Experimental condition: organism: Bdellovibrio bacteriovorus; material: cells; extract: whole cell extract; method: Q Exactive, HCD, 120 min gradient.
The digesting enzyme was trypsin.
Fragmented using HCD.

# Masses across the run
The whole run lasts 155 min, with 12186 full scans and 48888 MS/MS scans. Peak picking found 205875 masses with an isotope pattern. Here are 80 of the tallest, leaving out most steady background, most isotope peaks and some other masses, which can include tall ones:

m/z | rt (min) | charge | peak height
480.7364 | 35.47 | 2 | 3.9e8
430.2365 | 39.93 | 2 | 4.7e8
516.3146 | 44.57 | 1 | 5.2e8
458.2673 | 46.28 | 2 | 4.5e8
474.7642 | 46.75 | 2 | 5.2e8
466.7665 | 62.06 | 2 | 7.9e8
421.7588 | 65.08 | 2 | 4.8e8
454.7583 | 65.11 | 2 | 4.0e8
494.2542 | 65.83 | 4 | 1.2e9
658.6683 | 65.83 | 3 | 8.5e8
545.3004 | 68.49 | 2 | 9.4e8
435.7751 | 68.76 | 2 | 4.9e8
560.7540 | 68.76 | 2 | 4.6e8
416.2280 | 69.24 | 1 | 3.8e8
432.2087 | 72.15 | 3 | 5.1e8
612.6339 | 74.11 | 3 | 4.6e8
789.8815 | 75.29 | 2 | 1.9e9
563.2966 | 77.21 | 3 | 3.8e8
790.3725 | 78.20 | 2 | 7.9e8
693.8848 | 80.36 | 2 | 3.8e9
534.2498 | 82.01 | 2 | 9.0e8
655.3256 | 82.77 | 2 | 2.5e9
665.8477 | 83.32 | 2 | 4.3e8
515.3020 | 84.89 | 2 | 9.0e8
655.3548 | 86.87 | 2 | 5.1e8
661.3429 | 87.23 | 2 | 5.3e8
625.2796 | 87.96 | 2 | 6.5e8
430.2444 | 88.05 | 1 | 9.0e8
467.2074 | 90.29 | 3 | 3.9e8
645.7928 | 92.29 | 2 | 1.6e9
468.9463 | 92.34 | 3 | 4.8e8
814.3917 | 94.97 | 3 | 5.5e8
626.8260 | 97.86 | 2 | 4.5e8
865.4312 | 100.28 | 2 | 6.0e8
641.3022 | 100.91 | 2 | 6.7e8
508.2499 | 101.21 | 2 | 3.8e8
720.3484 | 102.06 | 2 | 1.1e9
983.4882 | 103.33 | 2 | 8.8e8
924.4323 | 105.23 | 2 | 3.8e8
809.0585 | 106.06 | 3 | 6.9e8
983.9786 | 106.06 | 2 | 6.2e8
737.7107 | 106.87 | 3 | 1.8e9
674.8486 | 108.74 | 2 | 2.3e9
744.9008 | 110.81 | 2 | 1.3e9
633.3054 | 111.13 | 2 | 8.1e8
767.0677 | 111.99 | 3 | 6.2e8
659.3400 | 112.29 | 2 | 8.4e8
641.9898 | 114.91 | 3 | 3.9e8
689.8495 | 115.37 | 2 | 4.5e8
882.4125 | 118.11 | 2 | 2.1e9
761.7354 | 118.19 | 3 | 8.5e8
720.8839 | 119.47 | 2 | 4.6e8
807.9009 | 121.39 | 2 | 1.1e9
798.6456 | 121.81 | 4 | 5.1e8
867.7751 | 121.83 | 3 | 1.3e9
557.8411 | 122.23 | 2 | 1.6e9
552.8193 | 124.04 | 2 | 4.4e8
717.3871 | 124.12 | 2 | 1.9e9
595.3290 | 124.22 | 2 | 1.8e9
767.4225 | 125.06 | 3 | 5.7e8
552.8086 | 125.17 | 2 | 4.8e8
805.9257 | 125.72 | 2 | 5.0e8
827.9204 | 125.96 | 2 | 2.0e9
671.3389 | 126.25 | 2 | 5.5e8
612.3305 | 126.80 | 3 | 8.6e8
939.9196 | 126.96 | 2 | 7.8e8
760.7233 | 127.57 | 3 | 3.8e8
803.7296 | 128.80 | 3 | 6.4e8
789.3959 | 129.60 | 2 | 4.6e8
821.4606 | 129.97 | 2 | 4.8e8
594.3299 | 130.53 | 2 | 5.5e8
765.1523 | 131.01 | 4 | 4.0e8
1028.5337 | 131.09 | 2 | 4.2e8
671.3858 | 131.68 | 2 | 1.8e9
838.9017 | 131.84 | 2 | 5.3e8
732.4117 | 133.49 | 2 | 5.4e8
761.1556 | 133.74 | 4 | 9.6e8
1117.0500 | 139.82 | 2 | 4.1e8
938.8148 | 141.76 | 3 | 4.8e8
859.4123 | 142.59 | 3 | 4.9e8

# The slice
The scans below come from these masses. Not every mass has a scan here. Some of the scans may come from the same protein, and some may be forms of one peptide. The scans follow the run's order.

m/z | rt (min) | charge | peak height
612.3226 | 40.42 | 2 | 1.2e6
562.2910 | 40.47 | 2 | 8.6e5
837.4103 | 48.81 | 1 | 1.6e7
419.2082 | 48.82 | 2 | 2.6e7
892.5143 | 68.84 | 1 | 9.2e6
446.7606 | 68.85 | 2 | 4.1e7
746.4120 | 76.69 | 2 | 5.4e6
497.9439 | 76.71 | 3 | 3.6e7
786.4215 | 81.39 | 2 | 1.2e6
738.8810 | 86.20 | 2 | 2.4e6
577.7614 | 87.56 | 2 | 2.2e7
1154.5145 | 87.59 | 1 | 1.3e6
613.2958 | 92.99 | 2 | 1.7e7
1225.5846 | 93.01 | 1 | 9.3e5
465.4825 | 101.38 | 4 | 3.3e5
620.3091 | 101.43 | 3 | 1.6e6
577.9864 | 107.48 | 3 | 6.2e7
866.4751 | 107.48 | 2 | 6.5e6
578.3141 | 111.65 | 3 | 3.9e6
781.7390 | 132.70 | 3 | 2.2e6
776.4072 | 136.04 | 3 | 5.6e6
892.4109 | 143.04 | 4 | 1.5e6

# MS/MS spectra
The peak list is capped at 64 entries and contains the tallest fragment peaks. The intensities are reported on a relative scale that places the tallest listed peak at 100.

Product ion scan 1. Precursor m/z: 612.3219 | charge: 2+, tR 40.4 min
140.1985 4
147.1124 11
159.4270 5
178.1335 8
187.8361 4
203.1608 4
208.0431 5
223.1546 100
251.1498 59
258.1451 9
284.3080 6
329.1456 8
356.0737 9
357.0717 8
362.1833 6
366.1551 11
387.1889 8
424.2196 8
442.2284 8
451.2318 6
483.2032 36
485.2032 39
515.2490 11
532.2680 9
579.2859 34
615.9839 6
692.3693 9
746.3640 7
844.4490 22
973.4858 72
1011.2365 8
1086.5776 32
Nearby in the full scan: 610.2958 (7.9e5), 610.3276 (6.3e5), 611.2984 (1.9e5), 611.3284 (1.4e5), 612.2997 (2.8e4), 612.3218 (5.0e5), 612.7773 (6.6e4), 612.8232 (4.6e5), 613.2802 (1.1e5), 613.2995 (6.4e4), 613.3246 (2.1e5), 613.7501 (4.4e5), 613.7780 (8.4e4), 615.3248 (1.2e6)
First choice: HIEAQIQQEK
Certainty: high, 99%
Also possible: none
Annotation: {"y1": 147.1124, "a2": 223.1546, "b2": 251.1498, "y2-H2O": 258.1451, "EAQ internal": 329.1456, "b3-H2O": 362.1833, "y3-NH3": 387.1889, "IEAQ internal": 442.2284, "b4": 451.2318, "y4-NH3": 515.2490, "y4": 532.2680, "b5": 579.2859, "b6": 692.3693, "y7": 844.4490, "y8": 973.4858, "y9": 1086.5776}

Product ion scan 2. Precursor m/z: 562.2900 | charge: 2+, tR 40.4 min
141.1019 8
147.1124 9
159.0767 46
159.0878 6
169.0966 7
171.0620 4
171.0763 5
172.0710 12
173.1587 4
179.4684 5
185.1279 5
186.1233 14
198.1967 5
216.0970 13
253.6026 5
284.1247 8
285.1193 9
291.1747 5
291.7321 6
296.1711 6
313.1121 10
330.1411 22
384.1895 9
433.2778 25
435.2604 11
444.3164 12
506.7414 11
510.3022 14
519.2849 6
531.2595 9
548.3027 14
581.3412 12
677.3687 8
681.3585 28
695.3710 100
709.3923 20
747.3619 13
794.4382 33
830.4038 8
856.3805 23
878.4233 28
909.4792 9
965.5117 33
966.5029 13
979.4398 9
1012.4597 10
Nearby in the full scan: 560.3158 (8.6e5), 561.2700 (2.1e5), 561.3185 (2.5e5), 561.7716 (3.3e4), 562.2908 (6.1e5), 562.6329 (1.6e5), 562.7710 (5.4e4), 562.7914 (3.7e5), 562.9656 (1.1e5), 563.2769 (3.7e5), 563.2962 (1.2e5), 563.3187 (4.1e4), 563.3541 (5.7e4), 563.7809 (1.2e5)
First choice: SAGNVFDK[Carbamidomethyl]TK
Certainty: medium, 70%
Also possible: something unlisted [very low, 30%]
Annotation: {"y1": 147.1124, "b2": 159.0767, "GN internal": 172.0710, "b3": 216.0970, "b4-NH3": 313.1121, "b4": 330.1411, "y3": 433.2778, "y4": 548.3027, "y5-H2O": 677.3687, "y5": 695.3710, "y6": 794.4382, "y8": 965.5117}

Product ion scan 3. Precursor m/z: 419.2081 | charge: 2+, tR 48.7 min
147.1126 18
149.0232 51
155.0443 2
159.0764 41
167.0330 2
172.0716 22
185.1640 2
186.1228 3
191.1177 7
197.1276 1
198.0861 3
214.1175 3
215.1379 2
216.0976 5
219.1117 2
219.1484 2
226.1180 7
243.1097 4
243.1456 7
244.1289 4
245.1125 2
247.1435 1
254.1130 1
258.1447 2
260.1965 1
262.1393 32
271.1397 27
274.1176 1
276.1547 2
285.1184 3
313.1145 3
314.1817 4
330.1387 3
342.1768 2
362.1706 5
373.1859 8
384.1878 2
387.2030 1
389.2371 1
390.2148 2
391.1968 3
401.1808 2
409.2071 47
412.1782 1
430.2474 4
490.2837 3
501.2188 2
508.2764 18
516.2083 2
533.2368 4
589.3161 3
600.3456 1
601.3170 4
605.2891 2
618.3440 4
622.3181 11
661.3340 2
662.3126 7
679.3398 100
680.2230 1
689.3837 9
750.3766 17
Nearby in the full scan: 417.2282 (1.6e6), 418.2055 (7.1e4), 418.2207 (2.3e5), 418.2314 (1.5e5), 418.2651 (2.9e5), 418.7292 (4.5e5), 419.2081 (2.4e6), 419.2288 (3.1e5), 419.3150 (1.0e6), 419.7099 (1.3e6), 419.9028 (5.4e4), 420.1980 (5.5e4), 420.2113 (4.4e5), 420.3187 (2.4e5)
First choice: SAGNVFDK
Certainty: high, 99%
Also possible: none
Annotation: {"y1": 147.1126, "b2": 159.0764, "GN internal": 172.0716, "NV-CO internal": 186.1228, "b3-H2O": 198.0861, "NV internal": 214.1175, "b3": 216.0976, "VF-CO internal": 219.1484, "AGN internal": 243.1097, "y2-H2O": 244.1289, "y2-NH3": 245.1125, "VF internal": 247.1435, "y2": 262.1393, "GNV internal": 271.1397, "b4-NH3": 313.1145, "b4": 330.1387, "AGNV internal": 342.1768, "VFD internal": 362.1706, "y3-H2O": 391.1968, "y3": 409.2071, "b5-NH3": 412.1782, "y4": 508.2764, "y5-NH3": 605.2891, "y5": 622.3181, "y6-H2O": 661.3340, "y6-NH3": 662.3126, "y6": 679.3398, "y7": 750.3766}

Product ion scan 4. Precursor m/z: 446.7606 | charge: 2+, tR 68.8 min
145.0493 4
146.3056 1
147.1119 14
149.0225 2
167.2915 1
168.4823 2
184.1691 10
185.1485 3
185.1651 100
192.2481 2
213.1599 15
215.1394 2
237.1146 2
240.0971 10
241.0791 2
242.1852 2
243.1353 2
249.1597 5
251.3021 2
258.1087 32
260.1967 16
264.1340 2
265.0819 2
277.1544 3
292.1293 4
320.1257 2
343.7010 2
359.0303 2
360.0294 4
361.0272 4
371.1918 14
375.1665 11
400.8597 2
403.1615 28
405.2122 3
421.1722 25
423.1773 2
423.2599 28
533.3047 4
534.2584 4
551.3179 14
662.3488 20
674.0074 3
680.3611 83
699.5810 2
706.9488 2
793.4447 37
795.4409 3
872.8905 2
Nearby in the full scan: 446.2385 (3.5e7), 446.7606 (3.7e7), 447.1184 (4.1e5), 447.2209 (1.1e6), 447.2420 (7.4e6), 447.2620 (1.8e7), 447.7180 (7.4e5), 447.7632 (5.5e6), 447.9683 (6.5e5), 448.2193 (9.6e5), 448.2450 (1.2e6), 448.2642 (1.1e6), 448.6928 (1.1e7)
First choice: VIEQYLK
Certainty: high, 99%
Also possible: none
Annotation: {"y1": 147.1119, "a2": 185.1651, "b2": 213.1599, "IE-CO internal": 215.1394, "EQ-H2O internal": 240.0971, "y2-H2O": 242.1852, "IE internal": 243.1353, "YL-CO internal": 249.1597, "EQ internal": 258.1087, "y2": 260.1967, "QY-CO internal": 264.1340, "YL internal": 277.1544, "QY internal": 292.1293, "IEQ internal": 371.1918, "EQY-H2O internal": 403.1615, "QYL internal": 405.2122, "EQY internal": 421.1722, "y3": 423.2599, "y4-H2O": 533.3047, "IEQY internal": 534.2584, "y4": 551.3179, "y5-H2O": 662.3488, "y5": 680.3611, "y6": 793.4447}

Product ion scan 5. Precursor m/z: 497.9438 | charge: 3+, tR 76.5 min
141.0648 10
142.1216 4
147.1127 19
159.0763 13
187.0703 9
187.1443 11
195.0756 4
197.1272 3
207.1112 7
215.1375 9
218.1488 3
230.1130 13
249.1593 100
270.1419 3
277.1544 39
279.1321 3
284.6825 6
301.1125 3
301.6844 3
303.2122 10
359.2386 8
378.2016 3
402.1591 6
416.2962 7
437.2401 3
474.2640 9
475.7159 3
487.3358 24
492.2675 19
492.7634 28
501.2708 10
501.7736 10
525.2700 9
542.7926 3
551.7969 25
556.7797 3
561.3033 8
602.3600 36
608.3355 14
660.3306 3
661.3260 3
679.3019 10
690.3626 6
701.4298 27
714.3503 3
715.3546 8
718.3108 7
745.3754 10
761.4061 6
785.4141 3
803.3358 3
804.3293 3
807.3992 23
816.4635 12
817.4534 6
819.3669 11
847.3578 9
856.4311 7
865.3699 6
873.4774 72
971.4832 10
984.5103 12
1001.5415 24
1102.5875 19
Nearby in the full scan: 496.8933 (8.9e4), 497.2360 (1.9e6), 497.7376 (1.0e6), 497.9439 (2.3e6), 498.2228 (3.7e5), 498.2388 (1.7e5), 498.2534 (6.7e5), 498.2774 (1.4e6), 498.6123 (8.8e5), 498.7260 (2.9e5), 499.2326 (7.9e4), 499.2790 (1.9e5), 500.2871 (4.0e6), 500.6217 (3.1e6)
First choice: IYLTQGDVDAIRK
Certainty: high, 99%
Also possible: none
Annotation: {"y1": 147.1127, "DA-CO internal": 159.0763, "DA internal": 187.0703, "LT-CO internal": 187.1443, "LT-H2O internal": 197.1272, "LT internal": 215.1375, "TQ internal": 230.1130, "a2": 249.1593, "b2": 277.1544, "QGD internal": 301.1125, "y5++": 301.6844, "y2": 303.2122, "YLT internal": 378.2016, "TQGD internal": 402.1591, "y3": 416.2962, "y8++": 437.2401, "y4": 487.3358, "p-NH3+++": 492.2675, "y9-NH3++": 492.7634, "y9++": 501.2708, "y9++ M+1": 501.7736, "y10-H2O++": 542.7926, "y10++": 551.7969, "y5": 602.3600, "y11++": 608.3355, "y6": 701.4298, "y7": 816.4635, "y8": 873.4774, "y9-NH3": 984.5103, "y9": 1001.5415, "y10": 1102.5875}

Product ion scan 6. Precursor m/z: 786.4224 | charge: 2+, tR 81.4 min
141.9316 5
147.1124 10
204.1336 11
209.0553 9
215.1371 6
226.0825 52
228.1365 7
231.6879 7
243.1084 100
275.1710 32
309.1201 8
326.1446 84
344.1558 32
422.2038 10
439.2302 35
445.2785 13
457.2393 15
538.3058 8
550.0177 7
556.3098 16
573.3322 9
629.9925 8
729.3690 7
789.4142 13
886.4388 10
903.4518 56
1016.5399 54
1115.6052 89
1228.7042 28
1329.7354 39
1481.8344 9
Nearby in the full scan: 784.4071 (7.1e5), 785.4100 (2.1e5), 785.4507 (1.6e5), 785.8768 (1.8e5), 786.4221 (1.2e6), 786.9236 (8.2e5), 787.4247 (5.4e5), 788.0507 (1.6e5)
First choice: NQTIVINTDQGIAGK
Certainty: high, 99%
Also possible: none
Annotation: {"y1": 147.1124, "y2": 204.1336, "TI internal": 215.1371, "b2-NH3": 226.0825, "b2": 243.1084, "y3": 275.1710, "b3-H2O": 326.1446, "b3": 344.1558, "b4-H2O": 439.2302, "y5": 445.2785, "b4": 457.2393, "b5": 556.3098, "y6": 573.3322, "y8": 789.4142, "y9": 903.4518, "y10": 1016.5399, "y11": 1115.6052, "y13": 1329.7354}

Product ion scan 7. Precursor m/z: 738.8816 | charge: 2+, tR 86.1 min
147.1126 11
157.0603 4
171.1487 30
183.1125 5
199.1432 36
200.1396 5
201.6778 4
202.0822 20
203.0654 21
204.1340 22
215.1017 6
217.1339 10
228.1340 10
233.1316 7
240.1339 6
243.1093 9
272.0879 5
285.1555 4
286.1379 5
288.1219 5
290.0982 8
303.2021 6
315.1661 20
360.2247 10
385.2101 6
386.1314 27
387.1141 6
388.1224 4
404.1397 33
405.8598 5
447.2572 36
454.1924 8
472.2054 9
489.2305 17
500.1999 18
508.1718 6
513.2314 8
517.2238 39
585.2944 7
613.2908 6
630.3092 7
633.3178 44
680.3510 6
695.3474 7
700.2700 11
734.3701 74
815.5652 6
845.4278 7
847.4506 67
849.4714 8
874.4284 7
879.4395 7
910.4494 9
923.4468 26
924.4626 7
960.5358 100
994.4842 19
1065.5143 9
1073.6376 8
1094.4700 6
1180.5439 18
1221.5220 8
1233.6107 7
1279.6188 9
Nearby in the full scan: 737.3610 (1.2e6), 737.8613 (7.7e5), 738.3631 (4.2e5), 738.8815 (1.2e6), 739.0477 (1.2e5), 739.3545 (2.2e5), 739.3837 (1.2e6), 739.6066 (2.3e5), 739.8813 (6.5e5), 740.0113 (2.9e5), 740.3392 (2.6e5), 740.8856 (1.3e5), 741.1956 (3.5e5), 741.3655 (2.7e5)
First choice: SDSNILITGESGVGK
Certainty: high, 99%
Also possible: none
Annotation: {"y1": 147.1126, "NI-CO internal": 200.1396, "SN internal": 202.0822, "b2": 203.0654, "y2": 204.1340, "NI internal": 228.1340, "b3-H2O": 272.0879, "b3": 290.0982, "y3": 303.2021, "SNI internal": 315.1661, "y4": 360.2247, "b4-H2O": 386.1314, "b4-NH3": 387.1141, "b4": 404.1397, "y5": 447.2572, "a5": 489.2305, "b5-NH3": 500.1999, "b5": 517.2238, "b6": 630.3092, "y7": 633.3178, "y8": 734.3701, "y9": 847.4506, "y10": 960.5358}

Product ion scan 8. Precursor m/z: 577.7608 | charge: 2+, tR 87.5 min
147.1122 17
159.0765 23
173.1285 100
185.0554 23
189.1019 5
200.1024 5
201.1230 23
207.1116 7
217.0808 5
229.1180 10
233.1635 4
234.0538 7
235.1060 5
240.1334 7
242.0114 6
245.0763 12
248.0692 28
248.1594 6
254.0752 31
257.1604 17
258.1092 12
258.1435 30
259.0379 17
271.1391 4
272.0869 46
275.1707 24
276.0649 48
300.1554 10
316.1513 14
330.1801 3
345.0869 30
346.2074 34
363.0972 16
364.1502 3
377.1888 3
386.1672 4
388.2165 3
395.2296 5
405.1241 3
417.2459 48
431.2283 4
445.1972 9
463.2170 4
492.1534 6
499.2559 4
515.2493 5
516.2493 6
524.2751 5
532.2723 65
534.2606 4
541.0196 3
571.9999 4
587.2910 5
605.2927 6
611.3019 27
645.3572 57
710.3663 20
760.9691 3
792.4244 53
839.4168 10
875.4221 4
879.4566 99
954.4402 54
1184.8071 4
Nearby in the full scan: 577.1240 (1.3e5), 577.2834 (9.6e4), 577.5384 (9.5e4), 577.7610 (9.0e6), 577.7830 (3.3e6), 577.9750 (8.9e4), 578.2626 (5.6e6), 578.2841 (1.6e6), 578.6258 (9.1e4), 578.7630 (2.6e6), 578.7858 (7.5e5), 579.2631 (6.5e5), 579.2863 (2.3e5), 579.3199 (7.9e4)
First choice: DC[Carbamidomethyl]SFLDAAQK
Certainty: high, 99%
Also possible: none
Annotation: {"y1": 147.1122, "AQ internal": 200.1024, "LD-CO internal": 201.1230, "SF-CO internal": 207.1116, "LD internal": 229.1180, "SF internal": 235.1060, "a2": 248.0692, "y2-H2O": 257.1604, "DAA internal": 258.1092, "y2-NH3": 258.1435, "AAQ internal": 271.1391, "y2": 275.1707, "b2": 276.0649, "LDA internal": 300.1554, "b3-H2O": 345.0869, "y3": 346.2074, "b3": 363.0972, "DAAQ internal": 386.1672, "y4": 417.2459, "y8-H2O++": 431.2283, "SFLD internal": 463.2170, "b4-H2O": 492.1534, "y5-NH3": 515.2493, "y5": 532.2723, "y6": 645.3572, "y7": 792.4244, "y8": 879.4566}

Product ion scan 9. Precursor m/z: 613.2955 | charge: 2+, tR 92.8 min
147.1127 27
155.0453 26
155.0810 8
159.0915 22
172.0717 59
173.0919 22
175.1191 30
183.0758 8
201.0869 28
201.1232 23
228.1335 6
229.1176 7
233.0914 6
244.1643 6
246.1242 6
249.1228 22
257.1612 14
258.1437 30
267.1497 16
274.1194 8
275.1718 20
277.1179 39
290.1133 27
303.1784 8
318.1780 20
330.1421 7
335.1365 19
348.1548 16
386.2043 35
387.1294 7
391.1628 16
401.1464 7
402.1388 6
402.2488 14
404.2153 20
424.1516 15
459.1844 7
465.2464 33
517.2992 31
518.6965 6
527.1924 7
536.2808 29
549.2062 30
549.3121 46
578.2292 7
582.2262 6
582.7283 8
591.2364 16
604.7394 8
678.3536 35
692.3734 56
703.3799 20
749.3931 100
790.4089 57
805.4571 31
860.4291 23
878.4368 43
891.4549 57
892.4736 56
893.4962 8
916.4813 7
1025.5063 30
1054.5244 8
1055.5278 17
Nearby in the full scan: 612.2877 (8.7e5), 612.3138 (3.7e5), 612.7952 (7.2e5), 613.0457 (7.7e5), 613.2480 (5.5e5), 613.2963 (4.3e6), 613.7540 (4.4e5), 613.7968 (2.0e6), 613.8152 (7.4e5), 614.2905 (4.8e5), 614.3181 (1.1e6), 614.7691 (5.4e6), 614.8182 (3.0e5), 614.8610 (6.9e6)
First choice: EAFEAEFVQR
Certainty: high, 99%
Also possible: none
Annotation: {"a2": 173.0919, "y1": 175.1191, "b2-H2O": 183.0758, "b2": 201.0869, "y2": 303.1784, "b3-H2O": 330.1421, "b3": 348.1548, "y3": 402.2488, "b4-H2O": 459.1844, "y4": 549.3121, "y5": 678.3536, "y6": 749.3931, "y7-H2O": 860.4291, "y7": 878.4368, "y8": 1025.5063}
Looks chimeric with: GNYSLGVAFGNK/2 at m/z 613.81, with y1 147.1127, b2 172.0717, y3 318.1780, b3 335.1365, y4 465.2464, y5 536.2808, y7 692.3734, y8 805.4571

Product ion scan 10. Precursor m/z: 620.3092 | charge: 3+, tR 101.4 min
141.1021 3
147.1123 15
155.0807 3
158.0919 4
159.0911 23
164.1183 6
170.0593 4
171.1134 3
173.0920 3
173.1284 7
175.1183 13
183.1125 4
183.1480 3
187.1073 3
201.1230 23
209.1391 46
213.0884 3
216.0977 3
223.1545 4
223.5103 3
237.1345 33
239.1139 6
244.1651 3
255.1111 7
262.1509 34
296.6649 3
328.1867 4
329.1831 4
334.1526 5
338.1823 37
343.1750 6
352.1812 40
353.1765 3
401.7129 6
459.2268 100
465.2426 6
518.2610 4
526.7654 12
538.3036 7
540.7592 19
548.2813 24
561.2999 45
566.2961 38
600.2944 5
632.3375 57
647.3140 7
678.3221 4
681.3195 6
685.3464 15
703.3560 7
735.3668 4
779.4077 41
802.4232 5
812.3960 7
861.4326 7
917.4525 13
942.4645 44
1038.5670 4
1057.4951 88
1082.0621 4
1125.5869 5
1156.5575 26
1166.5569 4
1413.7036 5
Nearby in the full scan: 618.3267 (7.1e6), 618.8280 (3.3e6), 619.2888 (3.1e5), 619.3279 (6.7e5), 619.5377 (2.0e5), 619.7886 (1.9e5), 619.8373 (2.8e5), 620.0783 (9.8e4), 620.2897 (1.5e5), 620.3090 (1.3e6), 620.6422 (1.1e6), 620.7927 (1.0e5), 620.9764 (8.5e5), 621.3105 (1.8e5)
First choice: HVDLTHVDYFAGIESR
Certainty: high, 99%
Also possible: none
Annotation: {"y1-NH3": 158.0919, "GI internal": 171.1134, "y1": 175.1183, "a2": 209.1391, "b2": 237.1345, "TH internal": 239.1139, "y2": 262.1509, "VDL internal": 328.1867, "b3-H2O": 334.1526, "THV internal": 338.1823, "b6-H2O++": 343.1750, "b6++": 352.1812, "b7++": 401.7129, "b8++": 459.2268, "b4": 465.2426, "b9++": 540.7592, "b5-H2O": 548.2813, "y5": 561.2999, "b5": 566.2961, "y6": 632.3375, "y11++": 647.3140, "b12++": 678.3221, "b6-H2O": 685.3464, "b6": 703.3560, "y7": 779.4077, "b7": 802.4232, "y15++": 861.4326, "b8": 917.4525, "y8": 942.4645, "y9": 1057.4951, "y10": 1156.5575}

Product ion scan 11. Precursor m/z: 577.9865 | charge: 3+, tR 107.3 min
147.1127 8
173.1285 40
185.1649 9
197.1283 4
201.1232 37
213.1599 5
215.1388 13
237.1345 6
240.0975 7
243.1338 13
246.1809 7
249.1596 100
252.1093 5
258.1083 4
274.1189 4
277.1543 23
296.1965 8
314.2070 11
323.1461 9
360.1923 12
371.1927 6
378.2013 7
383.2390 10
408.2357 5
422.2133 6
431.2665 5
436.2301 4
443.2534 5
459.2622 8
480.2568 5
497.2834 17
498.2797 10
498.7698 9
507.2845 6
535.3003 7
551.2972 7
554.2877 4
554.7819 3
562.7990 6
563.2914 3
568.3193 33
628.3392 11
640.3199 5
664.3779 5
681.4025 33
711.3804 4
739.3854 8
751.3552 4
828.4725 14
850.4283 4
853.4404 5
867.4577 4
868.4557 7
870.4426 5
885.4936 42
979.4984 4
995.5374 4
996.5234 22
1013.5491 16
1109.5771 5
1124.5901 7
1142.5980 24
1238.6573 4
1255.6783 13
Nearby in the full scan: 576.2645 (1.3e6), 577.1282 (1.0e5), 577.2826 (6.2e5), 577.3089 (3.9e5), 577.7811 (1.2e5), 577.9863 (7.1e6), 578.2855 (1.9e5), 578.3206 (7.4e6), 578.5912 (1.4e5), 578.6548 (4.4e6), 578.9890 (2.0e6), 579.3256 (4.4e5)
First choice: YLTVIEQGFLANHVK
Certainty: high, 99%
Also possible: none
Annotation: {"y1": 147.1127, "TV-CO internal": 173.1285, "VI-CO internal": 185.1649, "LT-H2O internal": 197.1283, "TV internal": 201.1232, "VI internal": 213.1599, "LT internal": 215.1388, "HV internal": 237.1345, "EQ-H2O internal": 240.0975, "IE internal": 243.1338, "y2": 246.1809, "a2": 249.1596, "NH internal": 252.1093, "EQ internal": 258.1083, "b2": 277.1543, "LTV-H2O internal": 296.1965, "LTV internal": 314.2070, "ANH internal": 323.1461, "b3-H2O": 360.1923, "IEQ internal": 371.1927, "b3": 378.2013, "y3": 383.2390, "ANHV internal": 422.2133, "LANH internal": 436.2301, "y8++": 443.2534, "b4-H2O": 459.2622, "y4-NH3": 480.2568, "y4": 497.2834, "y9-NH3++": 498.7698, "y9++": 507.2845, "y5-NH3": 551.2972, "y10-H2O++": 562.7990, "y10-NH3++": 563.2914, "y5": 568.3193, "y11++": 628.3392, "y6-NH3": 664.3779, "y6": 681.4025, "y7": 828.4725, "y8": 885.4936, "y9-NH3": 996.5234, "y9": 1013.5491, "y10-H2O": 1124.5901, "y10": 1142.5980, "y11-NH3": 1238.6573, "y11": 1255.6783}

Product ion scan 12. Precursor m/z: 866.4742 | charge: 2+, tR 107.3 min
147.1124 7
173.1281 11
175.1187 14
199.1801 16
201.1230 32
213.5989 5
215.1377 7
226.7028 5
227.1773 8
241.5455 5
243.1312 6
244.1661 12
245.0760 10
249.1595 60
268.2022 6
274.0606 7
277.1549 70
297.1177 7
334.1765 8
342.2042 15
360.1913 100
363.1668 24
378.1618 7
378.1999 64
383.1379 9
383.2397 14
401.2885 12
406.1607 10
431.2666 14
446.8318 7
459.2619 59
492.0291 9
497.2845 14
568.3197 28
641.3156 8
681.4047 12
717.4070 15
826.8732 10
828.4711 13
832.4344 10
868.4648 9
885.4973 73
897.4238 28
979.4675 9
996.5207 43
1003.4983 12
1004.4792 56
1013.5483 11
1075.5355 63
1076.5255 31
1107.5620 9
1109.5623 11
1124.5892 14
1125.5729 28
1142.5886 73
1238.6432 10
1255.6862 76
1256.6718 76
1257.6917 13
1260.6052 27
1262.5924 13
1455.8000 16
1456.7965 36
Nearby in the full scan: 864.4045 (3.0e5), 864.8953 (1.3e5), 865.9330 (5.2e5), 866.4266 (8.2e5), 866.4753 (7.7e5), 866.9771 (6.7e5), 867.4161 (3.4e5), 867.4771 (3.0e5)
The same neutral mass as scan 11, at another charge and at about the same time. Shared peaks include scan 11's y4, y5, y6, y7, y8, y9, y10 and y11.
First choice: YLTVIEQGFLANHVK
Certainty: high, 99%
Also possible: none
Annotation: {"y1": 147.1124, "TV-CO internal": 173.1281, "TV internal": 201.1230, "LT internal": 215.1377, "a2": 249.1595, "b2": 277.1549, "VIE internal": 342.2042, "b3-H2O": 360.1913, "b3": 378.1999, "y3": 383.2397, "b4-H2O": 459.2619, "y4": 497.2845, "y5": 568.3197, "y6": 681.4047, "y7": 828.4711, "y8-NH3": 868.4648, "y8": 885.4973, "y9-NH3": 996.5207, "y9": 1013.5483, "y10-H2O": 1124.5892, "y10-NH3": 1125.5729, "y10": 1142.5886, "y11-NH3": 1238.6432, "y11": 1255.6862, "y13": 1455.8000}

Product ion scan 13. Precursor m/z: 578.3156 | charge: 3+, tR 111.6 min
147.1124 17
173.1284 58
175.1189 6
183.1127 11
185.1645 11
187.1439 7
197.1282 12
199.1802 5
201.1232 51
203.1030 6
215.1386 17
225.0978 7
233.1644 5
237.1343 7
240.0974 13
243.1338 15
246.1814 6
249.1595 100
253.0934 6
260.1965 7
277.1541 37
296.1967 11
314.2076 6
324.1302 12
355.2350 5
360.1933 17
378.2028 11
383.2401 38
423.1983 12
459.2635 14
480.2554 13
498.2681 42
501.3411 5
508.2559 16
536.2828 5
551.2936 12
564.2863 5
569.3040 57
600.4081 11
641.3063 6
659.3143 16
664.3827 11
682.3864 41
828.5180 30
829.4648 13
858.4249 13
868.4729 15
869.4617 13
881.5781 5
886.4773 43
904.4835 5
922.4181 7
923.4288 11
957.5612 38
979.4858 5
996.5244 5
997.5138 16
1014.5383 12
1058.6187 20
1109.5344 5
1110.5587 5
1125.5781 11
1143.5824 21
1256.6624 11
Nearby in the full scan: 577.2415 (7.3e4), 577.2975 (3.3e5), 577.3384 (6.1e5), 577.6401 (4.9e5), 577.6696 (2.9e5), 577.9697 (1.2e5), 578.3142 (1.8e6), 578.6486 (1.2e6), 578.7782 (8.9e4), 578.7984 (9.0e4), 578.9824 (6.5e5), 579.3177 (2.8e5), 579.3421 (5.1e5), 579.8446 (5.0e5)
Compared with scan 11, the neutral mass is about 0.99 Da heavier. The peaks in common include that scan's b2, b3, y1, y2 and y3. Moved by the same mass: scan 11's y4 to 498.2681, y5 to 569.3040, y6 to 682.3864, y7 to 829.4648, y8 to 886.4773.
First choice: YLTVIEQGFLAN[Deamidated]HVK
Certainty: high, 99%
Also possible: none
Annotation: {"y1": 147.1124, "TV-CO internal": 173.1284, "TV-H2O internal": 183.1127, "LT-CO internal": 187.1439, "LT-H2O internal": 197.1282, "TV internal": 201.1232, "LT internal": 215.1386, "N[Deamidated]H-CO internal": 225.0978, "HV internal": 237.1343, "IE internal": 243.1338, "y2": 246.1814, "a2": 249.1595, "N[Deamidated]H internal": 253.0934, "b2": 277.1541, "LTV-H2O internal": 296.1967, "LTV internal": 314.2076, "AN[Deamidated]H internal": 324.1302, "b3-H2O": 360.1933, "b3": 378.2028, "y3": 383.2401, "AN[Deamidated]HV internal": 423.1983, "b4-H2O": 459.2635, "y4-H2O": 480.2554, "y4": 498.2681, "y5": 569.3040, "y6": 682.3864, "y7": 829.4648, "y8": 886.4773, "b8": 904.4835, "y9-NH3": 997.5138, "y9": 1014.5383, "y10-H2O": 1125.5781, "y10": 1143.5824, "y11": 1256.6624}

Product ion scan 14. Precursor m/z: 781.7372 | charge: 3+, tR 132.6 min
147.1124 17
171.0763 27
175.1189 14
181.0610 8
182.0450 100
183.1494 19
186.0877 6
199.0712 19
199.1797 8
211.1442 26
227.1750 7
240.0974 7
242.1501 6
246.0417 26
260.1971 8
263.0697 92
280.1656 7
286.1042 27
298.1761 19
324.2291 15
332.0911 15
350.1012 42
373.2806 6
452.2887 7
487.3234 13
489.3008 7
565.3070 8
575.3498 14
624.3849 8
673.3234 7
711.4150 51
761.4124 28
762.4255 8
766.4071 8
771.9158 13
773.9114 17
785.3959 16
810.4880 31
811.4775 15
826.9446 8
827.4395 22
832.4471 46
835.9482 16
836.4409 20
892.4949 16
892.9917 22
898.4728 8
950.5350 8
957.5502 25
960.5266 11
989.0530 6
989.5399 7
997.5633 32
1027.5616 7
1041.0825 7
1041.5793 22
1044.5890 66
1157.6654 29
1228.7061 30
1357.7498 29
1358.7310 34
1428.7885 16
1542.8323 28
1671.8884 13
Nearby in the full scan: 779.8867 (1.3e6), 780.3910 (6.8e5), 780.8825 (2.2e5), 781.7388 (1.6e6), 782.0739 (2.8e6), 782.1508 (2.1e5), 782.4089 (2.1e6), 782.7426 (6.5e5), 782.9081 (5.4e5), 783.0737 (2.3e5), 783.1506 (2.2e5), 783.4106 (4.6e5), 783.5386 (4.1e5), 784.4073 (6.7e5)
First choice: DM[Oxidation]SPLLQNAEALSFVSHNLLK
Certainty: high, 99%
Also possible: none
Annotation: {"y1": 147.1124, "PL-CO internal": 183.1494, "NA internal": 186.0877, "b2-CH4SO": 199.0712, "LL-CO internal": 199.1797, "PL internal": 211.1442, "LL internal": 227.1750, "LQ internal": 242.1501, "y2": 260.1971, "b2": 263.0697, "SPL-H2O internal": 280.1656, "b3-CH4SO": 286.1042, "SPL internal": 298.1761, "PLL internal": 324.2291, "b3-H2O": 332.0911, "b3": 350.1012, "y3": 373.2806, "PLLQ internal": 452.2887, "y4": 487.3234, "y5": 624.3849, "b6": 673.3234, "y6": 711.4150, "y14++": 771.9158, "y7": 810.4880, "y15-H2O++": 826.9446, "y15-NH3++": 827.4395, "y15++": 835.9482, "y16++": 892.4949, "y16++ M+1": 892.9917, "y8": 957.5502, "y18-NH3++": 989.0530, "y18++": 997.5633, "y9-NH3": 1027.5616, "y19++": 1041.0825, "y9": 1044.5890, "y10": 1157.6654, "y11": 1228.7061, "y12": 1357.7498, "y13": 1428.7885, "y14": 1542.8323}

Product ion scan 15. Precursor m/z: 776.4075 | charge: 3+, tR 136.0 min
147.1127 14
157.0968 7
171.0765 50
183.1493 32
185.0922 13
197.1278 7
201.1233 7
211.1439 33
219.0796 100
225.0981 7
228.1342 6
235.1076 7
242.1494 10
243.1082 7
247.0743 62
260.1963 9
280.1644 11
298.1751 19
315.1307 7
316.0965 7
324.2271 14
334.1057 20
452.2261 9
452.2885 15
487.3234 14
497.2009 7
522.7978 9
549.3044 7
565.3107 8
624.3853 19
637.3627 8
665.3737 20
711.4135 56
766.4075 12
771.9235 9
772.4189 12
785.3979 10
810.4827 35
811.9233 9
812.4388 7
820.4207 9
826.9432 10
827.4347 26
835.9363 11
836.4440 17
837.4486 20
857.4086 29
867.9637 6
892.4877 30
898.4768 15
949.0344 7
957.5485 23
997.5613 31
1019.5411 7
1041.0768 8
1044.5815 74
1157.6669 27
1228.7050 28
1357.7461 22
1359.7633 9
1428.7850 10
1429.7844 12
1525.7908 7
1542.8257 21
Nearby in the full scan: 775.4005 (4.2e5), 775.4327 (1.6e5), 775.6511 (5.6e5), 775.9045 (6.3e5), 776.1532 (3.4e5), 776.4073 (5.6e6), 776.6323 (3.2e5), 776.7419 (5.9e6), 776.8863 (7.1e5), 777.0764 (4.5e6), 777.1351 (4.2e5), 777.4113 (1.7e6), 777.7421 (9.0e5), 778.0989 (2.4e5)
Compared with scan 14, this peptide measures about 15.99 Da lighter. Recurring here: that scan's y11, y12, y13, y14, y14++, y16++, y18++ and y19++. Moved by the same mass: scan 14's b2 to 247.0743, b3 to 334.1057.
First choice: DMSPLLQNAEALSFVSHNLLK
Certainty: high, 99%
Also possible: none
Annotation: {"y1": 147.1127, "SP-CO internal": 157.0968, "PL-CO internal": 183.1493, "SP internal": 185.0922, "LS internal": 201.1233, "PL internal": 211.1439, "a2": 219.0796, "SH internal": 225.0981, "NL internal": 228.1342, "SF internal": 235.1076, "LQ internal": 242.1494, "QN internal": 243.1082, "b2": 247.0743, "y2": 260.1963, "SPL-H2O internal": 280.1644, "SPL internal": 298.1751, "NAE internal": 315.1307, "b3-H2O": 316.0965, "PLL internal": 324.2271, "b3": 334.1057, "SHNL internal": 452.2261, "PLLQ internal": 452.2885, "y4": 487.3234, "y9++": 522.7978, "y5": 624.3853, "PLLQNA internal": 637.3627, "y18+++": 665.3737, "y6": 711.4135, "y14++": 771.9235, "y14++ M+1": 772.4189, "y7": 810.4827, "y15-H2O++": 826.9432, "y15-NH3++": 827.4347, "y16++": 892.4877, "y17++": 949.0344, "y8": 957.5485, "y18++": 997.5613, "y19++": 1041.0768, "y9": 1044.5815, "y10": 1157.6669, "y11": 1228.7050, "y12": 1357.7461, "y13": 1428.7850, "y13 M+1": 1429.7844, "y14-NH3": 1525.7908, "y14": 1542.8257}

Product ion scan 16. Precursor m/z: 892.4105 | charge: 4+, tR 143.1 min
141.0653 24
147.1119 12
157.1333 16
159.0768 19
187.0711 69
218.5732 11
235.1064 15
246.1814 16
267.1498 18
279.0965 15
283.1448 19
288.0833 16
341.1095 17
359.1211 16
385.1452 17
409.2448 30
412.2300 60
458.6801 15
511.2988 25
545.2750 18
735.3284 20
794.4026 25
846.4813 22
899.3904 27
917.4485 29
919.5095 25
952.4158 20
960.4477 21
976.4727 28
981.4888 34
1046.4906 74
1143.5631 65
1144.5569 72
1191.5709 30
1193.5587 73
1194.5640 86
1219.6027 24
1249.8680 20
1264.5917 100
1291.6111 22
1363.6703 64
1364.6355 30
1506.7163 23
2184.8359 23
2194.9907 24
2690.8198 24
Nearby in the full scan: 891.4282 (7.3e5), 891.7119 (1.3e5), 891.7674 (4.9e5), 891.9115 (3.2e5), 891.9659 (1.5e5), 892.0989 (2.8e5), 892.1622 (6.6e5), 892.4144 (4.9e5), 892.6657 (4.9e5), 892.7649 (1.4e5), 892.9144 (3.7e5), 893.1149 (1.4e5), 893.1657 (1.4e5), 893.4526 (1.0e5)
First choice: ADGDFDESDQHALEALSM[Oxidation]LAAVAFENYEVHQK
Certainty: fairly high, 90%
Also possible: none
Annotation: {"y1": 147.1119, "a2": 159.0768, "b2": 187.0711, "DGD internal": 288.0833, "b4-H2O": 341.1095, "b4": 359.1211, "y3": 412.2300, "y4": 511.2988, "y7": 917.4485, "y8": 1046.4906, "y9": 1193.5587, "y9 M+1": 1194.5640, "y10": 1264.5917, "y11": 1363.6703}

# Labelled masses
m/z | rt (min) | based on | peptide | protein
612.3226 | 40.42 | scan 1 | HIEAQIQQEK | NtrC family transcriptional regulator (Q6MLW2)
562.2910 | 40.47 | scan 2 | SAGNVFDK[Carbamidomethyl]TK (uncertain) | prc, if the peptide is right
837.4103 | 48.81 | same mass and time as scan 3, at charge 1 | SAGNVFDK | prc
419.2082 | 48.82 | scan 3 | SAGNVFDK | prc
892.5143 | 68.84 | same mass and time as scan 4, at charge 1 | VIEQYLK | prc
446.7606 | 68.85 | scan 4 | VIEQYLK | prc
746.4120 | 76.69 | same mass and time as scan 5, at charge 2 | IYLTQGDVDAIRK | prc
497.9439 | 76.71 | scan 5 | IYLTQGDVDAIRK | prc
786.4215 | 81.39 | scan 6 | NQTIVINTDQGIAGK | NtrC family transcriptional regulator (Q6MLW2)
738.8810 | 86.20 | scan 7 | SDSNILITGESGVGK | NtrC family transcriptional regulator (Q6MLW2)
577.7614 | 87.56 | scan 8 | DC[Carbamidomethyl]SFLDAAQK | prc
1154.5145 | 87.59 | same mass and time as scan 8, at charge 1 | DC[Carbamidomethyl]SFLDAAQK | prc
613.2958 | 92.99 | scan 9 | EAFEAEFVQR | NtrC family transcriptional regulator (Q6MLW2)
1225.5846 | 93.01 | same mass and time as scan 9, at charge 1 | EAFEAEFVQR | NtrC family transcriptional regulator (Q6MLW2)
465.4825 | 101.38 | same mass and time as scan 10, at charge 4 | HVDLTHVDYFAGIESR | apt
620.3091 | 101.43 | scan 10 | HVDLTHVDYFAGIESR | apt
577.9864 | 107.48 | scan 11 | YLTVIEQGFLANHVK | prc
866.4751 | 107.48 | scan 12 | YLTVIEQGFLANHVK | prc
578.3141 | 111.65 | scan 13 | YLTVIEQGFLAN[Deamidated]HVK | prc
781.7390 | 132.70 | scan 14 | DM[Oxidation]SPLLQNAEALSFVSHNLLK | apt
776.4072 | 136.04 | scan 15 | DMSPLLQNAEALSFVSHNLLK | apt
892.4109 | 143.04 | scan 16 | ADGDFDESDQHALEALSM[Oxidation]LAAVAFENYEVHQK | a variant or close relative of NtrC family transcriptional regulator (Q6MLW2)

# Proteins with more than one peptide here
- Scans 1, 6, 7, 9 and 16: 5 peptides of NtrC family transcriptional regulator (Bd1891, Q6MLW2) or of its close relatives.
- Scans 3, 4, 5, 8, 11, 12 and 13: 5 peptides of Tail-specific protease (prc, Q6MP94). These scans cover residues 35-49, 61-67, 74-94 and 99-108 of its 673 residues. Scan 2 may belong here too.
- Scans 10, 14 and 15: 2 peptides of Adenine phosphoribosyltransferase (apt, Q6MPK7). These scans cover residues 22-58 of its 165 residues.